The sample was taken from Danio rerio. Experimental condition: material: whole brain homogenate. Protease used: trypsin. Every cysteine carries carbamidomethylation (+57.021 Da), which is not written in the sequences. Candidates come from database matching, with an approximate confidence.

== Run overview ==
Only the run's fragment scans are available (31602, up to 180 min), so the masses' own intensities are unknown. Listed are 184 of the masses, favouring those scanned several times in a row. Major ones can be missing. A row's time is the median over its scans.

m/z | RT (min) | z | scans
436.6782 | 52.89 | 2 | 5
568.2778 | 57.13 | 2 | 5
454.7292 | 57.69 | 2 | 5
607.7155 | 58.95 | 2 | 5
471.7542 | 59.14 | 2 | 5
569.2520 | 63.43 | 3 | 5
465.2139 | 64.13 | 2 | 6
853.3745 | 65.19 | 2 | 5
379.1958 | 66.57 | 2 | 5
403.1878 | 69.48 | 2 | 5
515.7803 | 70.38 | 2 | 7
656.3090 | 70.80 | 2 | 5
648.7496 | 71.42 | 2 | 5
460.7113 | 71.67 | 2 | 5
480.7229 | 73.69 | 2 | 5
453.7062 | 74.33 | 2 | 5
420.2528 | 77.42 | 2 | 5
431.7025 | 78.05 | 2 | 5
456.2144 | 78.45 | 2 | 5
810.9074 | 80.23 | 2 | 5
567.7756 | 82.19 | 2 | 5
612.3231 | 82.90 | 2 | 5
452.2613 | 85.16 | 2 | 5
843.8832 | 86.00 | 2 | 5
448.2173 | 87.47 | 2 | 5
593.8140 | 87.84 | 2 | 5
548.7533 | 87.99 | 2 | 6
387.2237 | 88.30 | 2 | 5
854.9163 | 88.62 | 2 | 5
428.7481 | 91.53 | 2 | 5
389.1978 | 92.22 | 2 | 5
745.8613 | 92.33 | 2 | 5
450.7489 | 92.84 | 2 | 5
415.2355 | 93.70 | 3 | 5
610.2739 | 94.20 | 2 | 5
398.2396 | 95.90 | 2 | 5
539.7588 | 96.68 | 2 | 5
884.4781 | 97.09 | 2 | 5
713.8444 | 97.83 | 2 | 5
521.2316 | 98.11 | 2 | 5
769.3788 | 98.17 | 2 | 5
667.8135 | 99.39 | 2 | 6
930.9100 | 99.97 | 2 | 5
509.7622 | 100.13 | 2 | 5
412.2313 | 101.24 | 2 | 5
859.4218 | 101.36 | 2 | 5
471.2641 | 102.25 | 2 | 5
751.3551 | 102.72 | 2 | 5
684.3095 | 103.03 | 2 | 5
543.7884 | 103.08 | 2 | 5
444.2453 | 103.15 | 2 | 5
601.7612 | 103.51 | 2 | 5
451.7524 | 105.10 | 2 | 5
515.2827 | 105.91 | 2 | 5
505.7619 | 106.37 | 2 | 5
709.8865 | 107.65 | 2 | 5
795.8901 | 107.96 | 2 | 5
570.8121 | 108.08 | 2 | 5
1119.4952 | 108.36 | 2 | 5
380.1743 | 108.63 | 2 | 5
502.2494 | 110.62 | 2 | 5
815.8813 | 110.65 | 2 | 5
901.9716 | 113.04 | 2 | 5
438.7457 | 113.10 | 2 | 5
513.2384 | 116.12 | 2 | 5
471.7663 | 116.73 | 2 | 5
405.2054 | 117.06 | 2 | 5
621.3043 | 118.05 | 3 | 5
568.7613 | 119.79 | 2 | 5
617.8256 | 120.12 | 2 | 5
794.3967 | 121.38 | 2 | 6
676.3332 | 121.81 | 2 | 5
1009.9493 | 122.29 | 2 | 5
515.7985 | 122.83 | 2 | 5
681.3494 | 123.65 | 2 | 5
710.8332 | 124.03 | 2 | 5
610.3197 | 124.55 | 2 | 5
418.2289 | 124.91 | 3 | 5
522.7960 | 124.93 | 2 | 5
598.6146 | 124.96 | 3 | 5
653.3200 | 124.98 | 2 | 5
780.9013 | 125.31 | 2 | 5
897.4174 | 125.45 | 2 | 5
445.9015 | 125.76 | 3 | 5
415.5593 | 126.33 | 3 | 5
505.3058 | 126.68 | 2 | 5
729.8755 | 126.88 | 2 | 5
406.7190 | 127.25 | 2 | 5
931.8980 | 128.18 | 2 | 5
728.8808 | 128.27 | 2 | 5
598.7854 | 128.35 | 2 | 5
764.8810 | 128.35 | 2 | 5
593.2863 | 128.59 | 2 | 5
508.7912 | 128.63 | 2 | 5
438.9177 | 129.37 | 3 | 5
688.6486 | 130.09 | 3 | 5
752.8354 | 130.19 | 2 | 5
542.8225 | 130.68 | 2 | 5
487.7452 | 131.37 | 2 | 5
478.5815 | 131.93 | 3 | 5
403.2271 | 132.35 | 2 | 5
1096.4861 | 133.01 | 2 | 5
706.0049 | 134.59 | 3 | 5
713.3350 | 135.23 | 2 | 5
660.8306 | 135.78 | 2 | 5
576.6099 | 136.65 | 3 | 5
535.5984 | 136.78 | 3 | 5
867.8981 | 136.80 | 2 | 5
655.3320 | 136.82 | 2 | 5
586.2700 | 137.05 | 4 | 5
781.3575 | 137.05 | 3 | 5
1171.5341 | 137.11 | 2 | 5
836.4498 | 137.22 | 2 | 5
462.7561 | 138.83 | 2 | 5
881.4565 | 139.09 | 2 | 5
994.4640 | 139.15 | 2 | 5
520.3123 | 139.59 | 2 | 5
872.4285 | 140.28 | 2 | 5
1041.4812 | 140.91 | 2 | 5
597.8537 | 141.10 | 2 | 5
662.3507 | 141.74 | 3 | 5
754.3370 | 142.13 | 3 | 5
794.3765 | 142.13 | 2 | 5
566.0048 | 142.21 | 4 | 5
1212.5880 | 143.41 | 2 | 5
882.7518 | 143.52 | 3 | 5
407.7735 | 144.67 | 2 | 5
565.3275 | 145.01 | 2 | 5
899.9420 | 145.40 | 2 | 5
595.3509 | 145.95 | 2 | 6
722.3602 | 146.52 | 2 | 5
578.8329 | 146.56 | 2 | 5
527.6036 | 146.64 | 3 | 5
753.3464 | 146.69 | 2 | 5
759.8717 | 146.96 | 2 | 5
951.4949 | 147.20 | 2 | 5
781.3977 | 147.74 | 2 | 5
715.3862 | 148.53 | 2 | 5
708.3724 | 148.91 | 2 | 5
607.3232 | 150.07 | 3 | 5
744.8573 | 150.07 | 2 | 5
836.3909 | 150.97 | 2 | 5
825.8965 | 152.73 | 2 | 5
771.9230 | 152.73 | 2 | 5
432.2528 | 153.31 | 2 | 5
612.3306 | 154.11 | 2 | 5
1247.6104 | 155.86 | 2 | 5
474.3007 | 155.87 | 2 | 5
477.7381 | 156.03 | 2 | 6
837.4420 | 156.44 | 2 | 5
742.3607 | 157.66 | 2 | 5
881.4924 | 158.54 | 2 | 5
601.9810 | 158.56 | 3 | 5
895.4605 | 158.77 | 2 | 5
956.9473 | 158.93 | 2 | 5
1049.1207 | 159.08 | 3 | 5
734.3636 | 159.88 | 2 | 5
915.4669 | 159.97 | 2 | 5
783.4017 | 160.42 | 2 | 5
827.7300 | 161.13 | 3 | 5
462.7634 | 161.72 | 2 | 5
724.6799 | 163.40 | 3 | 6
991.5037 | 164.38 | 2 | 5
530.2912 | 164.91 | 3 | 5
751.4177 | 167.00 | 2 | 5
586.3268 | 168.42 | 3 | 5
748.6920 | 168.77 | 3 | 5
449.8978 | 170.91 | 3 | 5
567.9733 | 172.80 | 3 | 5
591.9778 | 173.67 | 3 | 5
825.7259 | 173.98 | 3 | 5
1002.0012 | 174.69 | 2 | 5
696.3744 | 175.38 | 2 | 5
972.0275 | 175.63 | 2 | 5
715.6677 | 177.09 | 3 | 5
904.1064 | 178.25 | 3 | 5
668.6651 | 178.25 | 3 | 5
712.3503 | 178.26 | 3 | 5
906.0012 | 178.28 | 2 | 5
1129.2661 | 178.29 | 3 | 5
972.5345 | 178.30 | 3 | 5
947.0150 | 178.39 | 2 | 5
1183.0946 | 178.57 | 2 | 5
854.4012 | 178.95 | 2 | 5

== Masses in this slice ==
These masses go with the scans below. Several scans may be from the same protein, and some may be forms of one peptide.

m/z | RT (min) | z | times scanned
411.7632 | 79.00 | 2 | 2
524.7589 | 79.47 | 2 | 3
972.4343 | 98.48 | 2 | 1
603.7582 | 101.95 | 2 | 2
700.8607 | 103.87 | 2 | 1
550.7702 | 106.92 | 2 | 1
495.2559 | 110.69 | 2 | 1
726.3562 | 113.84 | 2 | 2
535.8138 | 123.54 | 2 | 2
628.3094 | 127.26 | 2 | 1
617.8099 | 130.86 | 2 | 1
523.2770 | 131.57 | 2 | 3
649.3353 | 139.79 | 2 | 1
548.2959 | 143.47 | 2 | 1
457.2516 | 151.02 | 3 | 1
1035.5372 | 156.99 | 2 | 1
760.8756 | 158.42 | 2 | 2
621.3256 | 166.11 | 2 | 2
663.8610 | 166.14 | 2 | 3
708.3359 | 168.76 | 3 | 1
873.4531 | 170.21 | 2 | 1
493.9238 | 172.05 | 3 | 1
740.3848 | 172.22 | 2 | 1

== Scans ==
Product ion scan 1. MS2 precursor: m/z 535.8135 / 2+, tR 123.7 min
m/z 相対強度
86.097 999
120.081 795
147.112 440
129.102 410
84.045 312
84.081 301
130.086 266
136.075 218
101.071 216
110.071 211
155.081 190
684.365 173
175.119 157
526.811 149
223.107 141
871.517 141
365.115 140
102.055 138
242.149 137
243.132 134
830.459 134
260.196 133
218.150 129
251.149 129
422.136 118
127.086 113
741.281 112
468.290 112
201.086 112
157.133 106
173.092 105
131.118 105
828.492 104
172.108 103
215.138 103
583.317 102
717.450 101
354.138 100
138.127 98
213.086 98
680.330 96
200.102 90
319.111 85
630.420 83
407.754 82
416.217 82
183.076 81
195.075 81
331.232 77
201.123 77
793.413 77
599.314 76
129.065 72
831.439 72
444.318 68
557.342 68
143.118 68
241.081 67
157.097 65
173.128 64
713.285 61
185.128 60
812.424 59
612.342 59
Peaks accounted for:
147.112	y1
260.196	y2
444.318	y4
630.420	y6
717.450	y7
407.754	y8^2+
871.517	y9
200.102	b2
129.102	y1-H2O
130.086	y1-NH3
183.076	b2-NH3
680.330	b8-H2O
793.413	b9-H2O
101.071	a1
172.108	a2
526.811	prec-H2O^2+
84.045	immonium Q-NH3
84.081	immonium K-NH3
86.097	immonium L/I
Call: QAGPSSVALLK (0.99)
From: Protein disulfide-isomerase (pdia7, Q6NXB9)

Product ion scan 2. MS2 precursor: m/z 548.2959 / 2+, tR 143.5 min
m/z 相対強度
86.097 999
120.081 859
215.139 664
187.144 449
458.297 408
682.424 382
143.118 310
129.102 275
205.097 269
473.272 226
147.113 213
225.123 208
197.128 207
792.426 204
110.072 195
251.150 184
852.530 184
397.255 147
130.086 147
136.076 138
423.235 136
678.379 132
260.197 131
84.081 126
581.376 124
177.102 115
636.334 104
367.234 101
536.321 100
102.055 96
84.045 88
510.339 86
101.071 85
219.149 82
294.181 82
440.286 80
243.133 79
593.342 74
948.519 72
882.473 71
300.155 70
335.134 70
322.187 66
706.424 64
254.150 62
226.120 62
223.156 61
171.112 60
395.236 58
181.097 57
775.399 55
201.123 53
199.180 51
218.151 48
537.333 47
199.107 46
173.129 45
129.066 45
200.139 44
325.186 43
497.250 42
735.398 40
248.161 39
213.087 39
Peaks accounted for:
147.113	y1
260.197	y2
458.297	y4
678.379	y6
792.426	y7
948.519	y9
205.097	b2
129.102	y1-H2O
130.086	y1-NH3
440.286	y4-H2O
775.399	y7-NH3
177.102	a2
335.134	int. NGY
84.081	immonium K-NH3
86.097	immonium L/I
120.081	immonium F
136.076	immonium Y
Call: FGVNGYPTLK (0.99)
From: Protein disulfide-isomerase (pdia7, Q6NXB9)
Probably co-isolated: ELGITALHIK (2+), giving b2 243.133, b3 300.155, y3 397.255, y4 510.339, y5 581.376, y6 682.424, y8 852.530

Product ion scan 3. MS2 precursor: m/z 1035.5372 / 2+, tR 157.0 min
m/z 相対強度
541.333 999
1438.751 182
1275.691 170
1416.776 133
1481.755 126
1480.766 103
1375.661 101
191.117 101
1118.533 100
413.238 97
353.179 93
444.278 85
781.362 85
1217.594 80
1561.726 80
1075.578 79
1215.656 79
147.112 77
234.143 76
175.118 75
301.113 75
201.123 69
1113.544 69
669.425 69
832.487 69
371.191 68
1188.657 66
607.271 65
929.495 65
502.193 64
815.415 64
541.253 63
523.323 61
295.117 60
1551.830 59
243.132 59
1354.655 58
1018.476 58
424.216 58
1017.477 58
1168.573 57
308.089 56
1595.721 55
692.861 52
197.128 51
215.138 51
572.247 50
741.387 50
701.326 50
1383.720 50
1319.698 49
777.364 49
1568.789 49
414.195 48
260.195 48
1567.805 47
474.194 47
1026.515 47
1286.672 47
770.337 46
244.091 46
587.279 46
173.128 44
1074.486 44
Peaks accounted for:
147.112	y1
234.143	y2
444.278	y4
541.333	y5
669.425	y6
832.487	y7
1075.578	y9
1188.657	y10
1275.691	y11
1438.751	y12
1551.830	y13
523.323	y5-H2O
502.193	b5-NH3
777.364	b7-H2O
191.117	a2
1026.515	prec-H2O^2+
173.128	int. SL-CO
201.123	int. SL
215.138	int. EL-CO
243.132	int. EL
244.091	int. NE
301.113	int. NGE
414.195	int. NGEL
Call: AFNGELYSLNEYKPPISK (0.90)
From: RNA binding motif protein 16-like (scaf8, A0AC36JYR4)

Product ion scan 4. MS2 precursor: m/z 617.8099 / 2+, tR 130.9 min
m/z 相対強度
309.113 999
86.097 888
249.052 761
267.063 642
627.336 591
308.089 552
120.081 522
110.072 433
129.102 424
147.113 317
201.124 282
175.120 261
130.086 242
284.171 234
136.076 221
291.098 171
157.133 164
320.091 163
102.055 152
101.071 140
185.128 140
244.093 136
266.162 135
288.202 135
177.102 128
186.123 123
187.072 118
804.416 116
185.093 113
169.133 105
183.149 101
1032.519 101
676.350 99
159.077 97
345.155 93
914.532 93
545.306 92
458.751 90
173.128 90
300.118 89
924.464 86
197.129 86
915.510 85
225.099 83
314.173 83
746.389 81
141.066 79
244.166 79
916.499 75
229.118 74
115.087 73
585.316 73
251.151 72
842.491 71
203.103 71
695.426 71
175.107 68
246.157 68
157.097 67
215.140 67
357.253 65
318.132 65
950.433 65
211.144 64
Peaks accounted for:
147.113	y1
804.416	y7
1032.519	y9
203.103	b2
318.132	b3
129.102	y1-H2O
130.086	y1-NH3
185.093	b2-H2O
300.118	b3-H2O
175.107	a2
86.097	immonium L/I
101.071	immonium Q
Call: TTDLSQDVLDK (0.90)
From: Lipocalin-like precursor (zgc:153704, Q0D282)

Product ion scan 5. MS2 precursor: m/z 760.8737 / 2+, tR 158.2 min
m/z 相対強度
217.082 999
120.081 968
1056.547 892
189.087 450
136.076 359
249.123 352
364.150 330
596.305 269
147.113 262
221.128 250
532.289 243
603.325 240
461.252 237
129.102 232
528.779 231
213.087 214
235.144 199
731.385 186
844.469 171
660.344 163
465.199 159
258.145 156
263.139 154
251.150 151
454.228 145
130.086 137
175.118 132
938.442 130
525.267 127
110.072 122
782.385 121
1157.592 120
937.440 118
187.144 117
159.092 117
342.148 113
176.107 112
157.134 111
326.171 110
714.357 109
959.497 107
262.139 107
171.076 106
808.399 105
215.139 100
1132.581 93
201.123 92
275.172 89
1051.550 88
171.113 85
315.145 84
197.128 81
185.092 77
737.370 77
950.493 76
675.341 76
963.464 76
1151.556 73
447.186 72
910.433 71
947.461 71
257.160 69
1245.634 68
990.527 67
Peaks accounted for:
147.113	y1
275.172	y2
461.252	y3
532.289	y4
603.325	y5
731.385	y6
844.469	y7
959.497	y8
1056.547	y9
528.779	y9^2+
1157.592	y10
217.082	b2
364.150	b3
465.199	b4
129.102	y1-H2O
130.086	y1-NH3
257.160	y2-H2O
258.145	y2-NH3
714.357	y6-NH3
447.186	b4-H2O
189.087	a2
185.092	int. PD-CO
213.087	int. PD
221.128	int. FT-CO
249.123	int. FT
315.145	int. WQ
326.171	int. PDI
454.228	int. PDIQ
525.267	int. PDIQA
596.305	int. PDIQAA
120.081	immonium F
159.092	immonium W
Call: SEFTPDIQAAWQK (0.99)
From: Hemoglobin beta embryonic-3 (hbbe3, Q5BLF6) (or a close relative)

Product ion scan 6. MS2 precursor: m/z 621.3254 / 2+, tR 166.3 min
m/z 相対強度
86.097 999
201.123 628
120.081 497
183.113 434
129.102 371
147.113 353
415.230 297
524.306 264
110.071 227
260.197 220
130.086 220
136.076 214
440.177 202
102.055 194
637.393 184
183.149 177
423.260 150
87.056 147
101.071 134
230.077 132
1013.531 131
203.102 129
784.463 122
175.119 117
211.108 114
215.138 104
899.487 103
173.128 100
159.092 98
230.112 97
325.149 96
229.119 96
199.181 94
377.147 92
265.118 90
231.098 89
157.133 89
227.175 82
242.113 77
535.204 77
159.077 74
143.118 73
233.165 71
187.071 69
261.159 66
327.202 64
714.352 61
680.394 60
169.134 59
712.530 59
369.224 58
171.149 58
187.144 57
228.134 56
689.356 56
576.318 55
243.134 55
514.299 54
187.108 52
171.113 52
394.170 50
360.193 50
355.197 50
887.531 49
Peaks accounted for:
147.113	y1
260.197	y2
423.260	y3
524.306	y4
637.393	y5
784.463	y6
899.487	y7
1013.531	y8
229.119	b2
129.102	y1-H2O
130.086	y1-NH3
211.108	b2-H2O
325.149	b3-H2O
440.177	b4-H2O
102.055	a1
201.123	a2
187.144	int. IT-CO
215.138	int. IT
230.077	int. ND
233.165	int. FI-CO
261.159	int. FI
265.118	int. TY
377.147	int. NDF
86.097	immonium L/I
87.056	immonium N
120.081	immonium F
136.076	immonium Y
Call: EVNDFITYLK (0.99)
From: Protein disulfide-isomerase (pdia7, Q6NXB9)

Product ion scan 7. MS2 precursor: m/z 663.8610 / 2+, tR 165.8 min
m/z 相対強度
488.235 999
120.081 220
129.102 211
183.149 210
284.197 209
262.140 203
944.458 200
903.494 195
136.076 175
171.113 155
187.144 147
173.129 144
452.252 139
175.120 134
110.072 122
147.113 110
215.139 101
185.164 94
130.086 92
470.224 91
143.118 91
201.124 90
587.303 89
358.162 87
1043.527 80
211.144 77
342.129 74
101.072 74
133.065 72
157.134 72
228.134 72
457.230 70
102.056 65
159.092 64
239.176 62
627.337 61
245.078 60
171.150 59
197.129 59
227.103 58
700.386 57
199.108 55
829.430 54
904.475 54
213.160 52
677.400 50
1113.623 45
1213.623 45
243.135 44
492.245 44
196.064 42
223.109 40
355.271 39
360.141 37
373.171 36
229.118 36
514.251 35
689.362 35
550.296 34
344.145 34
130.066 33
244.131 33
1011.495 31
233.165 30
Peaks accounted for:
147.113	y1
262.140	y2
488.235	y4
587.303	y5
700.386	y6
829.430	y7
944.458	y8
1043.527	y9
1213.623	y11
171.113	b2
284.197	b3
627.337	b6
129.102	y1-H2O
130.086	y1-NH3
244.131	y2-H2O
373.171	y3-H2O
470.224	y4-H2O
143.118	a2
185.164	int. LV-CO
197.129	int. VP
199.108	int. PE-CO
213.160	int. LV
215.139	int. EL-CO
227.103	int. PE
243.135	int. EL
245.078	int. DE
342.129	int. PED
344.145	int. VDE
358.162	int. DEL
457.230	int. LVDE
102.056	immonium E
Call: IGLVDELVPEDK (0.99)
From: Enoyl-CoA delta isomerase 1, mitochondrial (eci1, A0A8M1P1C1)

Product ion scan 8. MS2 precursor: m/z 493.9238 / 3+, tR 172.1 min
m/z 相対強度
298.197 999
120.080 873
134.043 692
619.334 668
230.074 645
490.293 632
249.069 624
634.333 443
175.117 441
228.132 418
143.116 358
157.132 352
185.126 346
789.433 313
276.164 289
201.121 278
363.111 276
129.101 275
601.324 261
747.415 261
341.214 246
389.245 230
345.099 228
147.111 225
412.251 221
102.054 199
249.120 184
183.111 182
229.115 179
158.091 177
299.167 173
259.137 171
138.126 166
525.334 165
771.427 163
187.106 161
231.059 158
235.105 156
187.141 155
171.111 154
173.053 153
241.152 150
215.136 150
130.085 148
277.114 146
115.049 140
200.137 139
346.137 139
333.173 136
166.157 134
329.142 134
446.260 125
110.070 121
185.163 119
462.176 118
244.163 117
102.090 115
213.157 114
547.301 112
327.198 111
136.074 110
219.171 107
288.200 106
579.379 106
Peaks accounted for:
175.117	y1
276.164	y2
389.245	y3
490.293	y4
619.334	y5
789.433	y7
229.115	b2
158.091	y1-NH3
259.137	y2-NH3
601.324	y5-H2O
771.427	y7-H2O
201.121	a2
102.054	immonium E
120.080	immonium F
Call: LDFESVGLETLTR (0.90)
From: Hemoglobin beta embryonic-3 (hbbe3, Q5BLF6) (or a close relative)
Probably co-isolated: ALLNLVGGDD (2+), giving y1 134.043, b2 185.126, y2 249.069, y4 363.111, b4 412.251, y5 462.176, b5 525.334

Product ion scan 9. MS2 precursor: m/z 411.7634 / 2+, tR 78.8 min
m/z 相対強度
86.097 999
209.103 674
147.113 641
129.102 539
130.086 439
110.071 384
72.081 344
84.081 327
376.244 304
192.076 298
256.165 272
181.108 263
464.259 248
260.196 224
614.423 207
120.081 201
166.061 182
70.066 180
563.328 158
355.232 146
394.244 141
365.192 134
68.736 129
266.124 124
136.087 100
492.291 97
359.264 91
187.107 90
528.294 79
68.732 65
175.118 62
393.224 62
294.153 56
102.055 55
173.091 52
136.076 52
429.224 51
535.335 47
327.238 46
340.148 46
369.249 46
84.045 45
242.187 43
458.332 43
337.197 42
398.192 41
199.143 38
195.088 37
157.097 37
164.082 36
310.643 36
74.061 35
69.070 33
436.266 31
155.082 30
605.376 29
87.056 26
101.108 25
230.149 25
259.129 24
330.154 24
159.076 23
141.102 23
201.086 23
Peaks accounted for:
147.113	y1
260.196	y2
359.264	y3
458.332	y4
614.423	y6
376.244	y7^2+
209.103	b2
266.124	b3
365.192	b4
464.259	b5
563.328	b6
129.102	y1-H2O
130.086	y1-NH3
242.187	y2-H2O
181.108	a2
337.197	a4
436.266	a5
535.335	a6
157.097	int. GV
195.088	int. HG
199.143	int. VV
256.165	int. GVV
294.153	int. HGV
355.232	int. GVVV
393.224	int. HGVV
72.081	immonium V
84.081	immonium K-NH3
86.097	immonium L/I
101.108	immonium K
110.071	immonium H
Call: AHGVVVLK (0.99)
From: Hemoglobin beta embryonic-3 (hbbe3, Q5BLF6) (or a close relative)

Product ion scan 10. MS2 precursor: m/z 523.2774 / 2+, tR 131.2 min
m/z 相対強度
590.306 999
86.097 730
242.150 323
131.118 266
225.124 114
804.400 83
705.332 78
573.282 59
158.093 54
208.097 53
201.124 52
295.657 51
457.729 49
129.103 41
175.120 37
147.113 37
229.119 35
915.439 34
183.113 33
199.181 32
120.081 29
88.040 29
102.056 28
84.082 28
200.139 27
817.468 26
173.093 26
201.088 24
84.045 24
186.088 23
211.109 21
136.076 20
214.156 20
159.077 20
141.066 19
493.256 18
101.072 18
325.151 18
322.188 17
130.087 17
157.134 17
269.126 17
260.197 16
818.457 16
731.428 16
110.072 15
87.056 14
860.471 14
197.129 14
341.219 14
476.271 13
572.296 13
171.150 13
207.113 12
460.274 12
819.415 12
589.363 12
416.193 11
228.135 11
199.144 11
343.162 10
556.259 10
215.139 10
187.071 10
Peaks accounted for:
175.120	y1
322.188	y2
493.256	y4
590.306	y5
295.657	y5^2+
705.332	y6
804.400	y7
242.150	b2
341.219	b3
158.093	y1-NH3
573.282	y5-NH3
915.439	y8-NH3
457.729	y8-H2O^2+
225.124	b2-NH3
214.156	a2
200.139	int. QV-CO
228.135	int. QV
269.126	int. PGN
343.162	int. QVD
416.193	int. PGNF
84.045	immonium Q-NH3
86.097	immonium L/I
87.056	immonium N
88.040	immonium D
101.072	immonium Q
120.081	immonium F
Call: LQVDPGNFR (0.99)
From: Hemoglobin beta embryonic-3 (hbbe3, Q5BLF6) (or a close relative)

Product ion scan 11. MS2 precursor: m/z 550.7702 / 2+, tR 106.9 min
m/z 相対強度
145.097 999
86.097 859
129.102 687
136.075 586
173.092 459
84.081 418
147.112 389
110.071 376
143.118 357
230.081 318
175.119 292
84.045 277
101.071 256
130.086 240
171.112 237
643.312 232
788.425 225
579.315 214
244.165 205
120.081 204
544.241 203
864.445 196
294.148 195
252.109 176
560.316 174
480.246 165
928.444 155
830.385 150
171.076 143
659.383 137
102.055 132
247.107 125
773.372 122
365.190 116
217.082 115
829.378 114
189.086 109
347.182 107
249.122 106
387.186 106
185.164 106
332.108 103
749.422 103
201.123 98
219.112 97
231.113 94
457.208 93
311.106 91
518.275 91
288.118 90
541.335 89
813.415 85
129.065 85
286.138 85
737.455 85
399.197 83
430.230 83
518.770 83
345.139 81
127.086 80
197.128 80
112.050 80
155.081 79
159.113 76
Peaks accounted for:
147.112	y1
294.148	y2
457.208	y3
544.241	y4
643.312	y5
813.415	y7
928.444	y8
173.092	b2
288.118	b3
345.139	b4
129.102	y1-H2O
130.086	y1-NH3
480.246	y4-CH4SO
579.315	y5-CH4SO
749.422	y7-CH4SO
864.445	y8-CH4SO
155.081	b2-H2O
145.097	a2
518.770	prec-CH4SO^2+
286.138	int. DGI
84.081	immonium K-NH3
86.097	immonium L/I
136.075	immonium Y
Call: TADGIVSYM(ox)K (0.99)
From: Protein disulfide-isomerase (pdia7, Q6NXB9)

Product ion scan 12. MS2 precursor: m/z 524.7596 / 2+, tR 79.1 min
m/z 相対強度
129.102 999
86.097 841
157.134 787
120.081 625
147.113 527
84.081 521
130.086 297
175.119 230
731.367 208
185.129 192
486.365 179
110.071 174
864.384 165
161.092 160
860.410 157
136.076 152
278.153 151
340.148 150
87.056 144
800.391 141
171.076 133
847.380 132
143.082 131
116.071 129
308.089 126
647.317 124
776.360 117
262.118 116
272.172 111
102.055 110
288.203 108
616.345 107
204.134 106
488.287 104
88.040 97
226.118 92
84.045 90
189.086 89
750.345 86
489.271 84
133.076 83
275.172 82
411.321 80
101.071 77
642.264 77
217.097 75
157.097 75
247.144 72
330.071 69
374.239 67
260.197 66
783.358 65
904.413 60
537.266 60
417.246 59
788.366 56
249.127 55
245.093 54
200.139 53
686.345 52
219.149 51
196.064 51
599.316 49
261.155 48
Peaks accounted for:
147.113	y1
260.197	y2
374.239	y3
489.271	y4
750.345	y6
864.384	y7
185.129	b2
129.102	y1-H2O
130.086	y1-NH3
686.345	y6-CH4SO
800.391	y7-CH4SO
157.134	a2
84.081	immonium K-NH3
86.097	immonium L/I
87.056	immonium N
88.040	immonium D
Call: ALNNM(ox)DNIK (0.99)
From: Hemoglobin beta embryonic-3 (hbbe3, Q5BLF6) (or a close relative)

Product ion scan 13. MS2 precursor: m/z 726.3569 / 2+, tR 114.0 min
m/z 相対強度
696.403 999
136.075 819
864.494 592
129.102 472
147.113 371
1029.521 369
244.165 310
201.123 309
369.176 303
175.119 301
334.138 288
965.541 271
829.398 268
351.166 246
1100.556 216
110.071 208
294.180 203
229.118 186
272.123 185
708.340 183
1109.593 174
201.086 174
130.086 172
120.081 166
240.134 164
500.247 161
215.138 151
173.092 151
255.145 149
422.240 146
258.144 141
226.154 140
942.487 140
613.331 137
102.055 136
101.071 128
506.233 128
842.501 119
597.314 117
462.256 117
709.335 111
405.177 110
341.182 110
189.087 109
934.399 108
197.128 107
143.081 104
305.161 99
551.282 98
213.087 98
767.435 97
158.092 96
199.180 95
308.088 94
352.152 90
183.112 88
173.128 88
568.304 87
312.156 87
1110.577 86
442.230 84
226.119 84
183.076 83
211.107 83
Peaks accounted for:
147.113	y1
500.247	y4
613.331	y5
829.398	y7
942.487	y8
1029.521	y9
1100.556	y10
189.087	b2
352.152	b3
129.102	y1-H2O
130.086	y1-NH3
258.144	y2-H2O
334.138	b3-H2O
405.177	b4-H2O
102.055	immonium E
110.071	immonium H
136.075	immonium Y
Call: STYASLSELHSEK (0.99)
From: Hemoglobin beta embryonic-3 (hbbe3, Q5BLF6) (or a close relative)

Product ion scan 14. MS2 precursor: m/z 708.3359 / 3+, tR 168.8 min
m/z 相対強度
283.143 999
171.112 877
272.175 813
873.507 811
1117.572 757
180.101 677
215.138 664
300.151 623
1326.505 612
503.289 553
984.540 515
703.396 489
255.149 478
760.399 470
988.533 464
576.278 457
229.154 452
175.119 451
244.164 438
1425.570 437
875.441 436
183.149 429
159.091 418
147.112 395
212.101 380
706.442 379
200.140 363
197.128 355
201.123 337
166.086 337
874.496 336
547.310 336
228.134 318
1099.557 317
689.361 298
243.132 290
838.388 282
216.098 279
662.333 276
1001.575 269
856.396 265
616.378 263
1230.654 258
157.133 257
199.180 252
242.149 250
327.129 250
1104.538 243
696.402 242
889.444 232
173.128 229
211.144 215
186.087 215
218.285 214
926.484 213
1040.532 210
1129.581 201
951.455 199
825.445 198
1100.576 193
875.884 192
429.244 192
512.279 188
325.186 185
Peaks accounted for:
147.112	y1
244.164	y2
429.244	y4
576.278	y5
689.361	y6
760.399	y7
889.444	y8
1104.538	y10
856.396	b8
512.279	y5-CH4SO
696.402	y7-CH4SO
825.445	y8-CH4SO
1040.532	y10-CH4SO
838.388	b8-H2O
283.143	a2
Call: YFGGFGNLYNTEAIM(ox)ANPK (0.99)
From: Hemoglobin beta embryonic-3 (hbbe3, Q5BLF6) (or a close relative)
Probably co-isolated: WLELNVDTGELK (2+), giving y5 547.310, y6 662.333, y8 875.441, y9 988.533, y10 1117.572, y11 1230.654

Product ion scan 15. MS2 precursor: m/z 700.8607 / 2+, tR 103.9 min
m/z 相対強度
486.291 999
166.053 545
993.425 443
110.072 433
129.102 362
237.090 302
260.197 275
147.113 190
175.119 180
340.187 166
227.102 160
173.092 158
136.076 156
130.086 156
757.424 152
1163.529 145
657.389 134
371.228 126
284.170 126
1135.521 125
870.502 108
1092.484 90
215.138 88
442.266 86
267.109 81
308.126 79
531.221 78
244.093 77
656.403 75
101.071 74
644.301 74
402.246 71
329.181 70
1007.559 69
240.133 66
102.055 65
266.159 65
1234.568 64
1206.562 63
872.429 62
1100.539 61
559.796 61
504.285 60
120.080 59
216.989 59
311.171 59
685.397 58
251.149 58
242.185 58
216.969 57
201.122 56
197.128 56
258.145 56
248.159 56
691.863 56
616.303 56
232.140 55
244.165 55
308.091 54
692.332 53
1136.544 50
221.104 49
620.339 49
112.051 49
Peaks accounted for:
147.113	y1
284.170	y2
757.424	y7
870.502	y8
1007.559	y9
504.285	y9^2+
531.221	b4
644.301	b5
129.102	y1-H2O
130.086	y1-NH3
266.159	y2-H2O
559.796	y10-H2O^2+
616.303	a5
691.863	prec-H2O^2+
102.055	immonium E
110.072	immonium H
136.076	immonium Y
Call: YTEHLSVSSLHK (0.90)
From: Protein disulfide-isomerase (pdia7, Q6NXB9)

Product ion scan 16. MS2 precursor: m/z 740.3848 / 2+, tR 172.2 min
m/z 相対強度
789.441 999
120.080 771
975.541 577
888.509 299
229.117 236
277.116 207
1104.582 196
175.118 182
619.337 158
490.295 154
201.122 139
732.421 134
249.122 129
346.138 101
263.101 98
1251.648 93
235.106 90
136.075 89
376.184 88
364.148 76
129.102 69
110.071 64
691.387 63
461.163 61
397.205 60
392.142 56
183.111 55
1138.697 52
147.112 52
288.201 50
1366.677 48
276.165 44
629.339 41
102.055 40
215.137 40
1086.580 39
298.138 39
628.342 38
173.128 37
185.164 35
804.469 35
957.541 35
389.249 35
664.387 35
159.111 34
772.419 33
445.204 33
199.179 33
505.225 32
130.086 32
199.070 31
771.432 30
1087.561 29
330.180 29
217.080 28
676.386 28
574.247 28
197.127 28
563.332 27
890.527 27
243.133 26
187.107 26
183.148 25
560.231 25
The same neutral mass as scan 8, at another charge and at about the same time. Recurring here: that scan's b2, y1, y2, y3, y4, y5 and y7.
Peaks accounted for:
175.118	y1
276.165	y2
389.249	y3
490.295	y4
619.337	y5
732.421	y6
789.441	y7
888.509	y8
975.541	y9
1104.582	y10
1251.648	y11
1366.677	y12
229.117	b2
376.184	b3
505.225	b4
771.432	y7-H2O
772.419	y7-NH3
1086.580	y10-H2O
1087.561	y10-NH3
574.247	b5-H2O
201.122	a2
159.111	int. SV-CO
187.107	int. SV
197.127	int. TL-H2O
199.070	int. ES-H2O
215.137	int. TL
217.080	int. ES
235.106	int. DF-CO
243.133	int. LE
249.122	int. FE-CO
263.101	int. DF
277.116	int. FE
346.138	int. FES-H2O
364.148	int. FES
392.142	int. DFE
102.055	immonium E
120.080	immonium F
Call: LDFESVGLETLTR (0.90)
From: Hemoglobin beta embryonic-3 (hbbe3, Q5BLF6) (or a close relative)

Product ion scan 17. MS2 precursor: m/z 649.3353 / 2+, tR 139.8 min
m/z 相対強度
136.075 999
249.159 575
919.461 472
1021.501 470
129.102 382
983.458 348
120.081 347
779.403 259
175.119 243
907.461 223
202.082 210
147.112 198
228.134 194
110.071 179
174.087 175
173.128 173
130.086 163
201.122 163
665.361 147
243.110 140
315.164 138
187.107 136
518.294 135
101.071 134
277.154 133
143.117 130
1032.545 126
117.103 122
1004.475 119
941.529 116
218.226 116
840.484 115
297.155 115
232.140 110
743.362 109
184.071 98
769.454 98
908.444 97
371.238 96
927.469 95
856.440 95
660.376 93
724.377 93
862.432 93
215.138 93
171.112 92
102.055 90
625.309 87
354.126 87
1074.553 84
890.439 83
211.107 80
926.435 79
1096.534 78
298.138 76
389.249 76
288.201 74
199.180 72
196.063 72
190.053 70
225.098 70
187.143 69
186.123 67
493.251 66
Peaks accounted for:
175.119	y1
288.201	y2
389.249	y3
518.294	y4
665.361	y5
779.403	y6
907.461	y7
1021.501	y8
277.154	b2
371.238	y3-H2O
890.439	y7-NH3
1004.475	y8-NH3
249.159	a2
101.071	immonium Q
102.055	immonium E
120.081	immonium F
136.075	immonium Y
Call: YLNQNFETLR (0.90)
From: calpain-2 (capn2a, Q5BLH5)
Probably co-isolated: NSLGSDVM(ox)FVGR (2+), giving b2 202.082, y2 232.140, b3 315.164, y5 625.309, y6 724.377, y8 926.435, y9 983.458

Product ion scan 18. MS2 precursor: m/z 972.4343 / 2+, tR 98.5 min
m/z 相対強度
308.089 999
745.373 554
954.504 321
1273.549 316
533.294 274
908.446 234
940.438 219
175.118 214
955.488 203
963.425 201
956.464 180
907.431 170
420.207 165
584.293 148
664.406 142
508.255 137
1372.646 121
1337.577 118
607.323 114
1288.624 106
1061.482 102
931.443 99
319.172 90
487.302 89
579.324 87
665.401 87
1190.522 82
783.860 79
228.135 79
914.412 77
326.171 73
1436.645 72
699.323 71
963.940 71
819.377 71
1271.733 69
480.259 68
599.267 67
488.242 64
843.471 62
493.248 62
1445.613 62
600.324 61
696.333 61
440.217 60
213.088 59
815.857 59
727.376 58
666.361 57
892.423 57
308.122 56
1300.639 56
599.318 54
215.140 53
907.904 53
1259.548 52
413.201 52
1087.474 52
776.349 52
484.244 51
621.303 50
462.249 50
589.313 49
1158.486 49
Peaks accounted for:
175.118	y1
319.172	y3
584.293	y5
699.323	y6
914.412	y8
1061.482	y9
1190.522	y10
1337.577	y11
1436.645	y12
815.857	y14^2+
907.904	y16^2+
508.255	b5
607.323	b6
783.860	y14-CH4SO^2+
589.313	b6-H2O
215.140	a2
480.259	a5
579.324	a6
940.438	prec-CH4SO^2+
963.425	prec-H2O^2+
963.940	prec-NH3^2+
Call: EIAGHVM(ox)EFSQDQHGSR (0.99)
From: Pumilio homolog 1 (pum1, S6B5C2)

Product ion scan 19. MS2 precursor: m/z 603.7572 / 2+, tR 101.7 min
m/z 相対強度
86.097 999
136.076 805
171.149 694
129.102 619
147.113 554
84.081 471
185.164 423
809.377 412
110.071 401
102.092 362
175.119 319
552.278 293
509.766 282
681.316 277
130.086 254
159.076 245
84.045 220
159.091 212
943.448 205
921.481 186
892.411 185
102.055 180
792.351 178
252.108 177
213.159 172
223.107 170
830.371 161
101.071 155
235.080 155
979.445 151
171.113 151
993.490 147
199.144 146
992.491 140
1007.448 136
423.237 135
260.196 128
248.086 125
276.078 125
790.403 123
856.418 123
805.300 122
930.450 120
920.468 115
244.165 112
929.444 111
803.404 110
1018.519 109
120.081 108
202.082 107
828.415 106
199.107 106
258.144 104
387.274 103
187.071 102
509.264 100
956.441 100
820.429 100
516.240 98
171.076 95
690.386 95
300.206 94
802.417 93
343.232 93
Peaks accounted for:
175.119	y1
423.237	y3
552.278	y4
681.316	y5
809.377	y6
792.351	y6-NH3
892.411	y7-CH4SO
979.445	y8-CH4SO
223.107	a2
84.045	immonium E-H2O
101.071	immonium Q
102.055	immonium E
120.081	immonium F
136.076	immonium Y
Call: YSM(ox)QEEFTR (0.99)
From: Protein disulfide-isomerase (pdia7, Q6NXB9)

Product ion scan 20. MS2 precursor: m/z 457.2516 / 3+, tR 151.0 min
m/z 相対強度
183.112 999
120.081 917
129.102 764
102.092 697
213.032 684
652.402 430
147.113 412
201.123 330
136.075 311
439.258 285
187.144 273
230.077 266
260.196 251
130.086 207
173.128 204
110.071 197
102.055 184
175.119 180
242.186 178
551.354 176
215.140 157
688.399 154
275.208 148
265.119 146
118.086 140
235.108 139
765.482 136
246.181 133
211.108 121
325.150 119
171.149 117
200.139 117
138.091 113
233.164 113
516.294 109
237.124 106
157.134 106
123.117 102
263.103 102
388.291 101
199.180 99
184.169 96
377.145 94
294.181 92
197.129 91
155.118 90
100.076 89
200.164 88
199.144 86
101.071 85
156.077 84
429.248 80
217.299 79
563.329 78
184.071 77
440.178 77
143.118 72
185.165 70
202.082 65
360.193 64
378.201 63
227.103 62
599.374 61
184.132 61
Relative to scan 6, this peptide measures about 128.10 Da heavier. Shared peaks include scan 6's y1. Shifted by that mass: that scan's y2 to 388.291 (y3 here), y3 to 551.354 (y4 here), y4 to 652.402 (y5 here), y5 to 765.482 (y6 here).
Peaks accounted for:
147.113	y1
275.208	y2
388.291	y3
551.354	y4
652.402	y5
765.482	y6
129.102	y1-H2O
130.086	y1-NH3
211.108	b2-H2O
325.150	b3-H2O
440.178	b4-H2O
102.055	a1
201.123	a2
360.193	int. ITY-H2O
377.145	int. NDF
378.201	int. ITY
120.081	immonium F
136.075	immonium Y
Call: EVNDFITYLKK (0.99)
From: Protein disulfide-isomerase (pdia7, Q6NXB9)

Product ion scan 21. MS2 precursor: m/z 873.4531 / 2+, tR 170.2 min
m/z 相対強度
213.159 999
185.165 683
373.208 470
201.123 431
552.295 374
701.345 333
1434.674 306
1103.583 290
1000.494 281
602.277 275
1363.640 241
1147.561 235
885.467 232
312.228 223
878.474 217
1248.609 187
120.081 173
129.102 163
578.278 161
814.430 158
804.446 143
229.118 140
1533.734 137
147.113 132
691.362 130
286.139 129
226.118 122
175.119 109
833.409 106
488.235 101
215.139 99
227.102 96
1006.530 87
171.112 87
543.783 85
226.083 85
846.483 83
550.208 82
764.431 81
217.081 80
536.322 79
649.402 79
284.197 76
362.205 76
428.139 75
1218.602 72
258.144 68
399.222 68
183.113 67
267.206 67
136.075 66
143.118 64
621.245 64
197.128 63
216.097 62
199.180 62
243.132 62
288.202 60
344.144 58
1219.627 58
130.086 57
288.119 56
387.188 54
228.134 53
Peaks accounted for:
147.113	y1
373.208	y3
488.235	y4
602.277	y5
701.345	y6
814.430	y7
885.467	y8
1000.494	y9
1147.561	y10
1248.609	y11
1363.640	y12
1434.674	y13
1533.734	y14
213.159	b2
312.228	b3
129.102	y1-H2O
130.086	y1-NH3
258.144	y2-H2O
185.165	a2
143.118	int. VA-CO
171.112	int. VA
217.081	int. DT
227.102	int. PE
284.197	int. LVA
286.139	int. VAD
288.119	int. ADT
387.188	int. VADT
399.222	int. LVAD
120.081	immonium F
Call: VLVADTFDAIVNDPEK (0.99)
From: Protein disulfide-isomerase (pdia7, Q6NXB9)

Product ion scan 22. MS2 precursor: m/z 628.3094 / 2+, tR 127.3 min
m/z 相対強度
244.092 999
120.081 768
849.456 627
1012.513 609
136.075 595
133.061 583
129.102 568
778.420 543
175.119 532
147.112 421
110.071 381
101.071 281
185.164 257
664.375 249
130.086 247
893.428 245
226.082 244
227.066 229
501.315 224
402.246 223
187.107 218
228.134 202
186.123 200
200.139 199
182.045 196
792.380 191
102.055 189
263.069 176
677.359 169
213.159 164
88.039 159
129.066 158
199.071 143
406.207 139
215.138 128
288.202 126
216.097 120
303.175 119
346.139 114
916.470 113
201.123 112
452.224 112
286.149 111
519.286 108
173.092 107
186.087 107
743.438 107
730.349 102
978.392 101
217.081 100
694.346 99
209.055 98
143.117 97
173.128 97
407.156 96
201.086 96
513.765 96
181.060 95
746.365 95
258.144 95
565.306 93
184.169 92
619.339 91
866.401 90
Peaks accounted for:
175.119	y1
303.175	y2
402.246	y3
501.315	y4
664.375	y5
778.420	y6
849.456	y7
1012.513	y8
244.092	b2
407.156	b3
286.149	y2-NH3
226.082	b2-H2O
227.066	b2-NH3
88.039	a1
216.097	a2
101.071	immonium Q
136.075	immonium Y
Call: DQYANYVVQR (0.99)
From: a variant or close relative of Pumilio homolog 1 (pum1, S6B5C2)
Probably co-isolated: DTFTDSAIGSSR (2+), giving b2 217.081, y4 406.207, y5 519.286, y7 677.359, y8 792.380, y9 893.428

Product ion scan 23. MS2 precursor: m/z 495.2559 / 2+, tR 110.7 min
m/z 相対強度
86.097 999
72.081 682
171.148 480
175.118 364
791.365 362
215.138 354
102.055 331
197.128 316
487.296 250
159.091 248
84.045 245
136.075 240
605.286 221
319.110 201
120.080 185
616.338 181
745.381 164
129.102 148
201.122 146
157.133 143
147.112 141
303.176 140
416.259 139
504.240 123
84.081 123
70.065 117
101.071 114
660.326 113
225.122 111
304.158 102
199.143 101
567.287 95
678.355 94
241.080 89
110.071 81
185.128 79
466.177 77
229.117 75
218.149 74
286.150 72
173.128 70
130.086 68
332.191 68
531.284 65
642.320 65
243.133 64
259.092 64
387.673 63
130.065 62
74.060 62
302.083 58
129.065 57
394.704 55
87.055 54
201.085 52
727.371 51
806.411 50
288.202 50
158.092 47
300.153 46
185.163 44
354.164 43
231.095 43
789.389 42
Peaks accounted for:
175.118	y1
304.158	y2
504.240	y4
605.286	y5
791.365	y6
199.143	b2
158.092	y1-NH3
286.150	y2-H2O
387.673	y6-NH3^2+
171.148	a2
72.081	immonium V
74.060	immonium T
84.045	immonium E-H2O
102.055	immonium E
159.091	immonium W
Call: VVWTAEER (0.99)
From: Hemoglobin beta embryonic-3 (hbbe3, Q5BLF6) (or a close relative)

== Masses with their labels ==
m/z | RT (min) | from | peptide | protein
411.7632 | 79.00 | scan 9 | AHGVVVLK | hbbe3 (or a close relative)
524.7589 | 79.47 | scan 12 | ALNNM(ox)DNIK | hbbe3 (or a close relative)
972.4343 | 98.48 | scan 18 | EIAGHVM(ox)EFSQDQHGSR | pum1
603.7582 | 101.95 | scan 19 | YSM(ox)QEEFTR | pdia7
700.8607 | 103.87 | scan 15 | YTEHLSVSSLHK | pdia7
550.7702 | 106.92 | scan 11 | TADGIVSYM(ox)K | pdia7
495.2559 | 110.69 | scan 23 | VVWTAEER | hbbe3 (or a close relative)
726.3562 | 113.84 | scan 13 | STYASLSELHSEK | hbbe3 (or a close relative)
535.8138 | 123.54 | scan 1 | QAGPSSVALLK | pdia7
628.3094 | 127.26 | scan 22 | DQYANYVVQR | a variant or close relative of pum1
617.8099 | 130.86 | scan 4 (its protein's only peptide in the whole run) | TTDLSQDVLDK | Lipocalin-like precursor (Q0D282) (rests on one peptide)
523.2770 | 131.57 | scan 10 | LQVDPGNFR | hbbe3 (or a close relative)
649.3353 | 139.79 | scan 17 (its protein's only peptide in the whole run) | YLNQNFETLR | capn2a (rests on one peptide)
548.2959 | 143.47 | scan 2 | FGVNGYPTLK | pdia7
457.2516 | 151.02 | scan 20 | EVNDFITYLKK | pdia7
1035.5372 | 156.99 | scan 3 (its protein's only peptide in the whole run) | AFNGELYSLNEYKPPISK | scaf8 (rests on one peptide)
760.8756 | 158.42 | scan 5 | SEFTPDIQAAWQK | hbbe3 (or a close relative)
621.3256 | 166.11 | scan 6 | EVNDFITYLK | pdia7
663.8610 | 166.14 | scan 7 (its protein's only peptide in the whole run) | IGLVDELVPEDK | eci1 (rests on one peptide)
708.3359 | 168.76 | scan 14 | YFGGFGNLYNTEAIM(ox)ANPK | hbbe3 (or a close relative)
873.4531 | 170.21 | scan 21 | VLVADTFDAIVNDPEK | pdia7
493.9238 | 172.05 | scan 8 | LDFESVGLETLTR | hbbe3 (or a close relative)
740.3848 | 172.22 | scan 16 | LDFESVGLETLTR | hbbe3 (or a close relative)

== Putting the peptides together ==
- Scans 1, 2, 6, 11, 15, 19, 20 and 21: 8 peptides of Protein disulfide-isomerase (pdia7, Q6NXB9). These scans cover residues 87-96, 112-121, 123-133, 214-225, 327-335, 371-386 and 463-473 of its 488 residues.
- Scans 5, 8, 9, 10, 12, 13, 14, 16 and 23: 8 peptides of Hemoglobin beta embryonic-3 (hbbe3, Q5BLF6). These scans cover residues 2-9, 19-31, 42-60, 63-70, 75-105 and 121-133 of its 147 residues.
- Scans 18 and 22: 2 peptides of Pumilio homolog 1 (pum1, S6B5C2) or of its close relatives.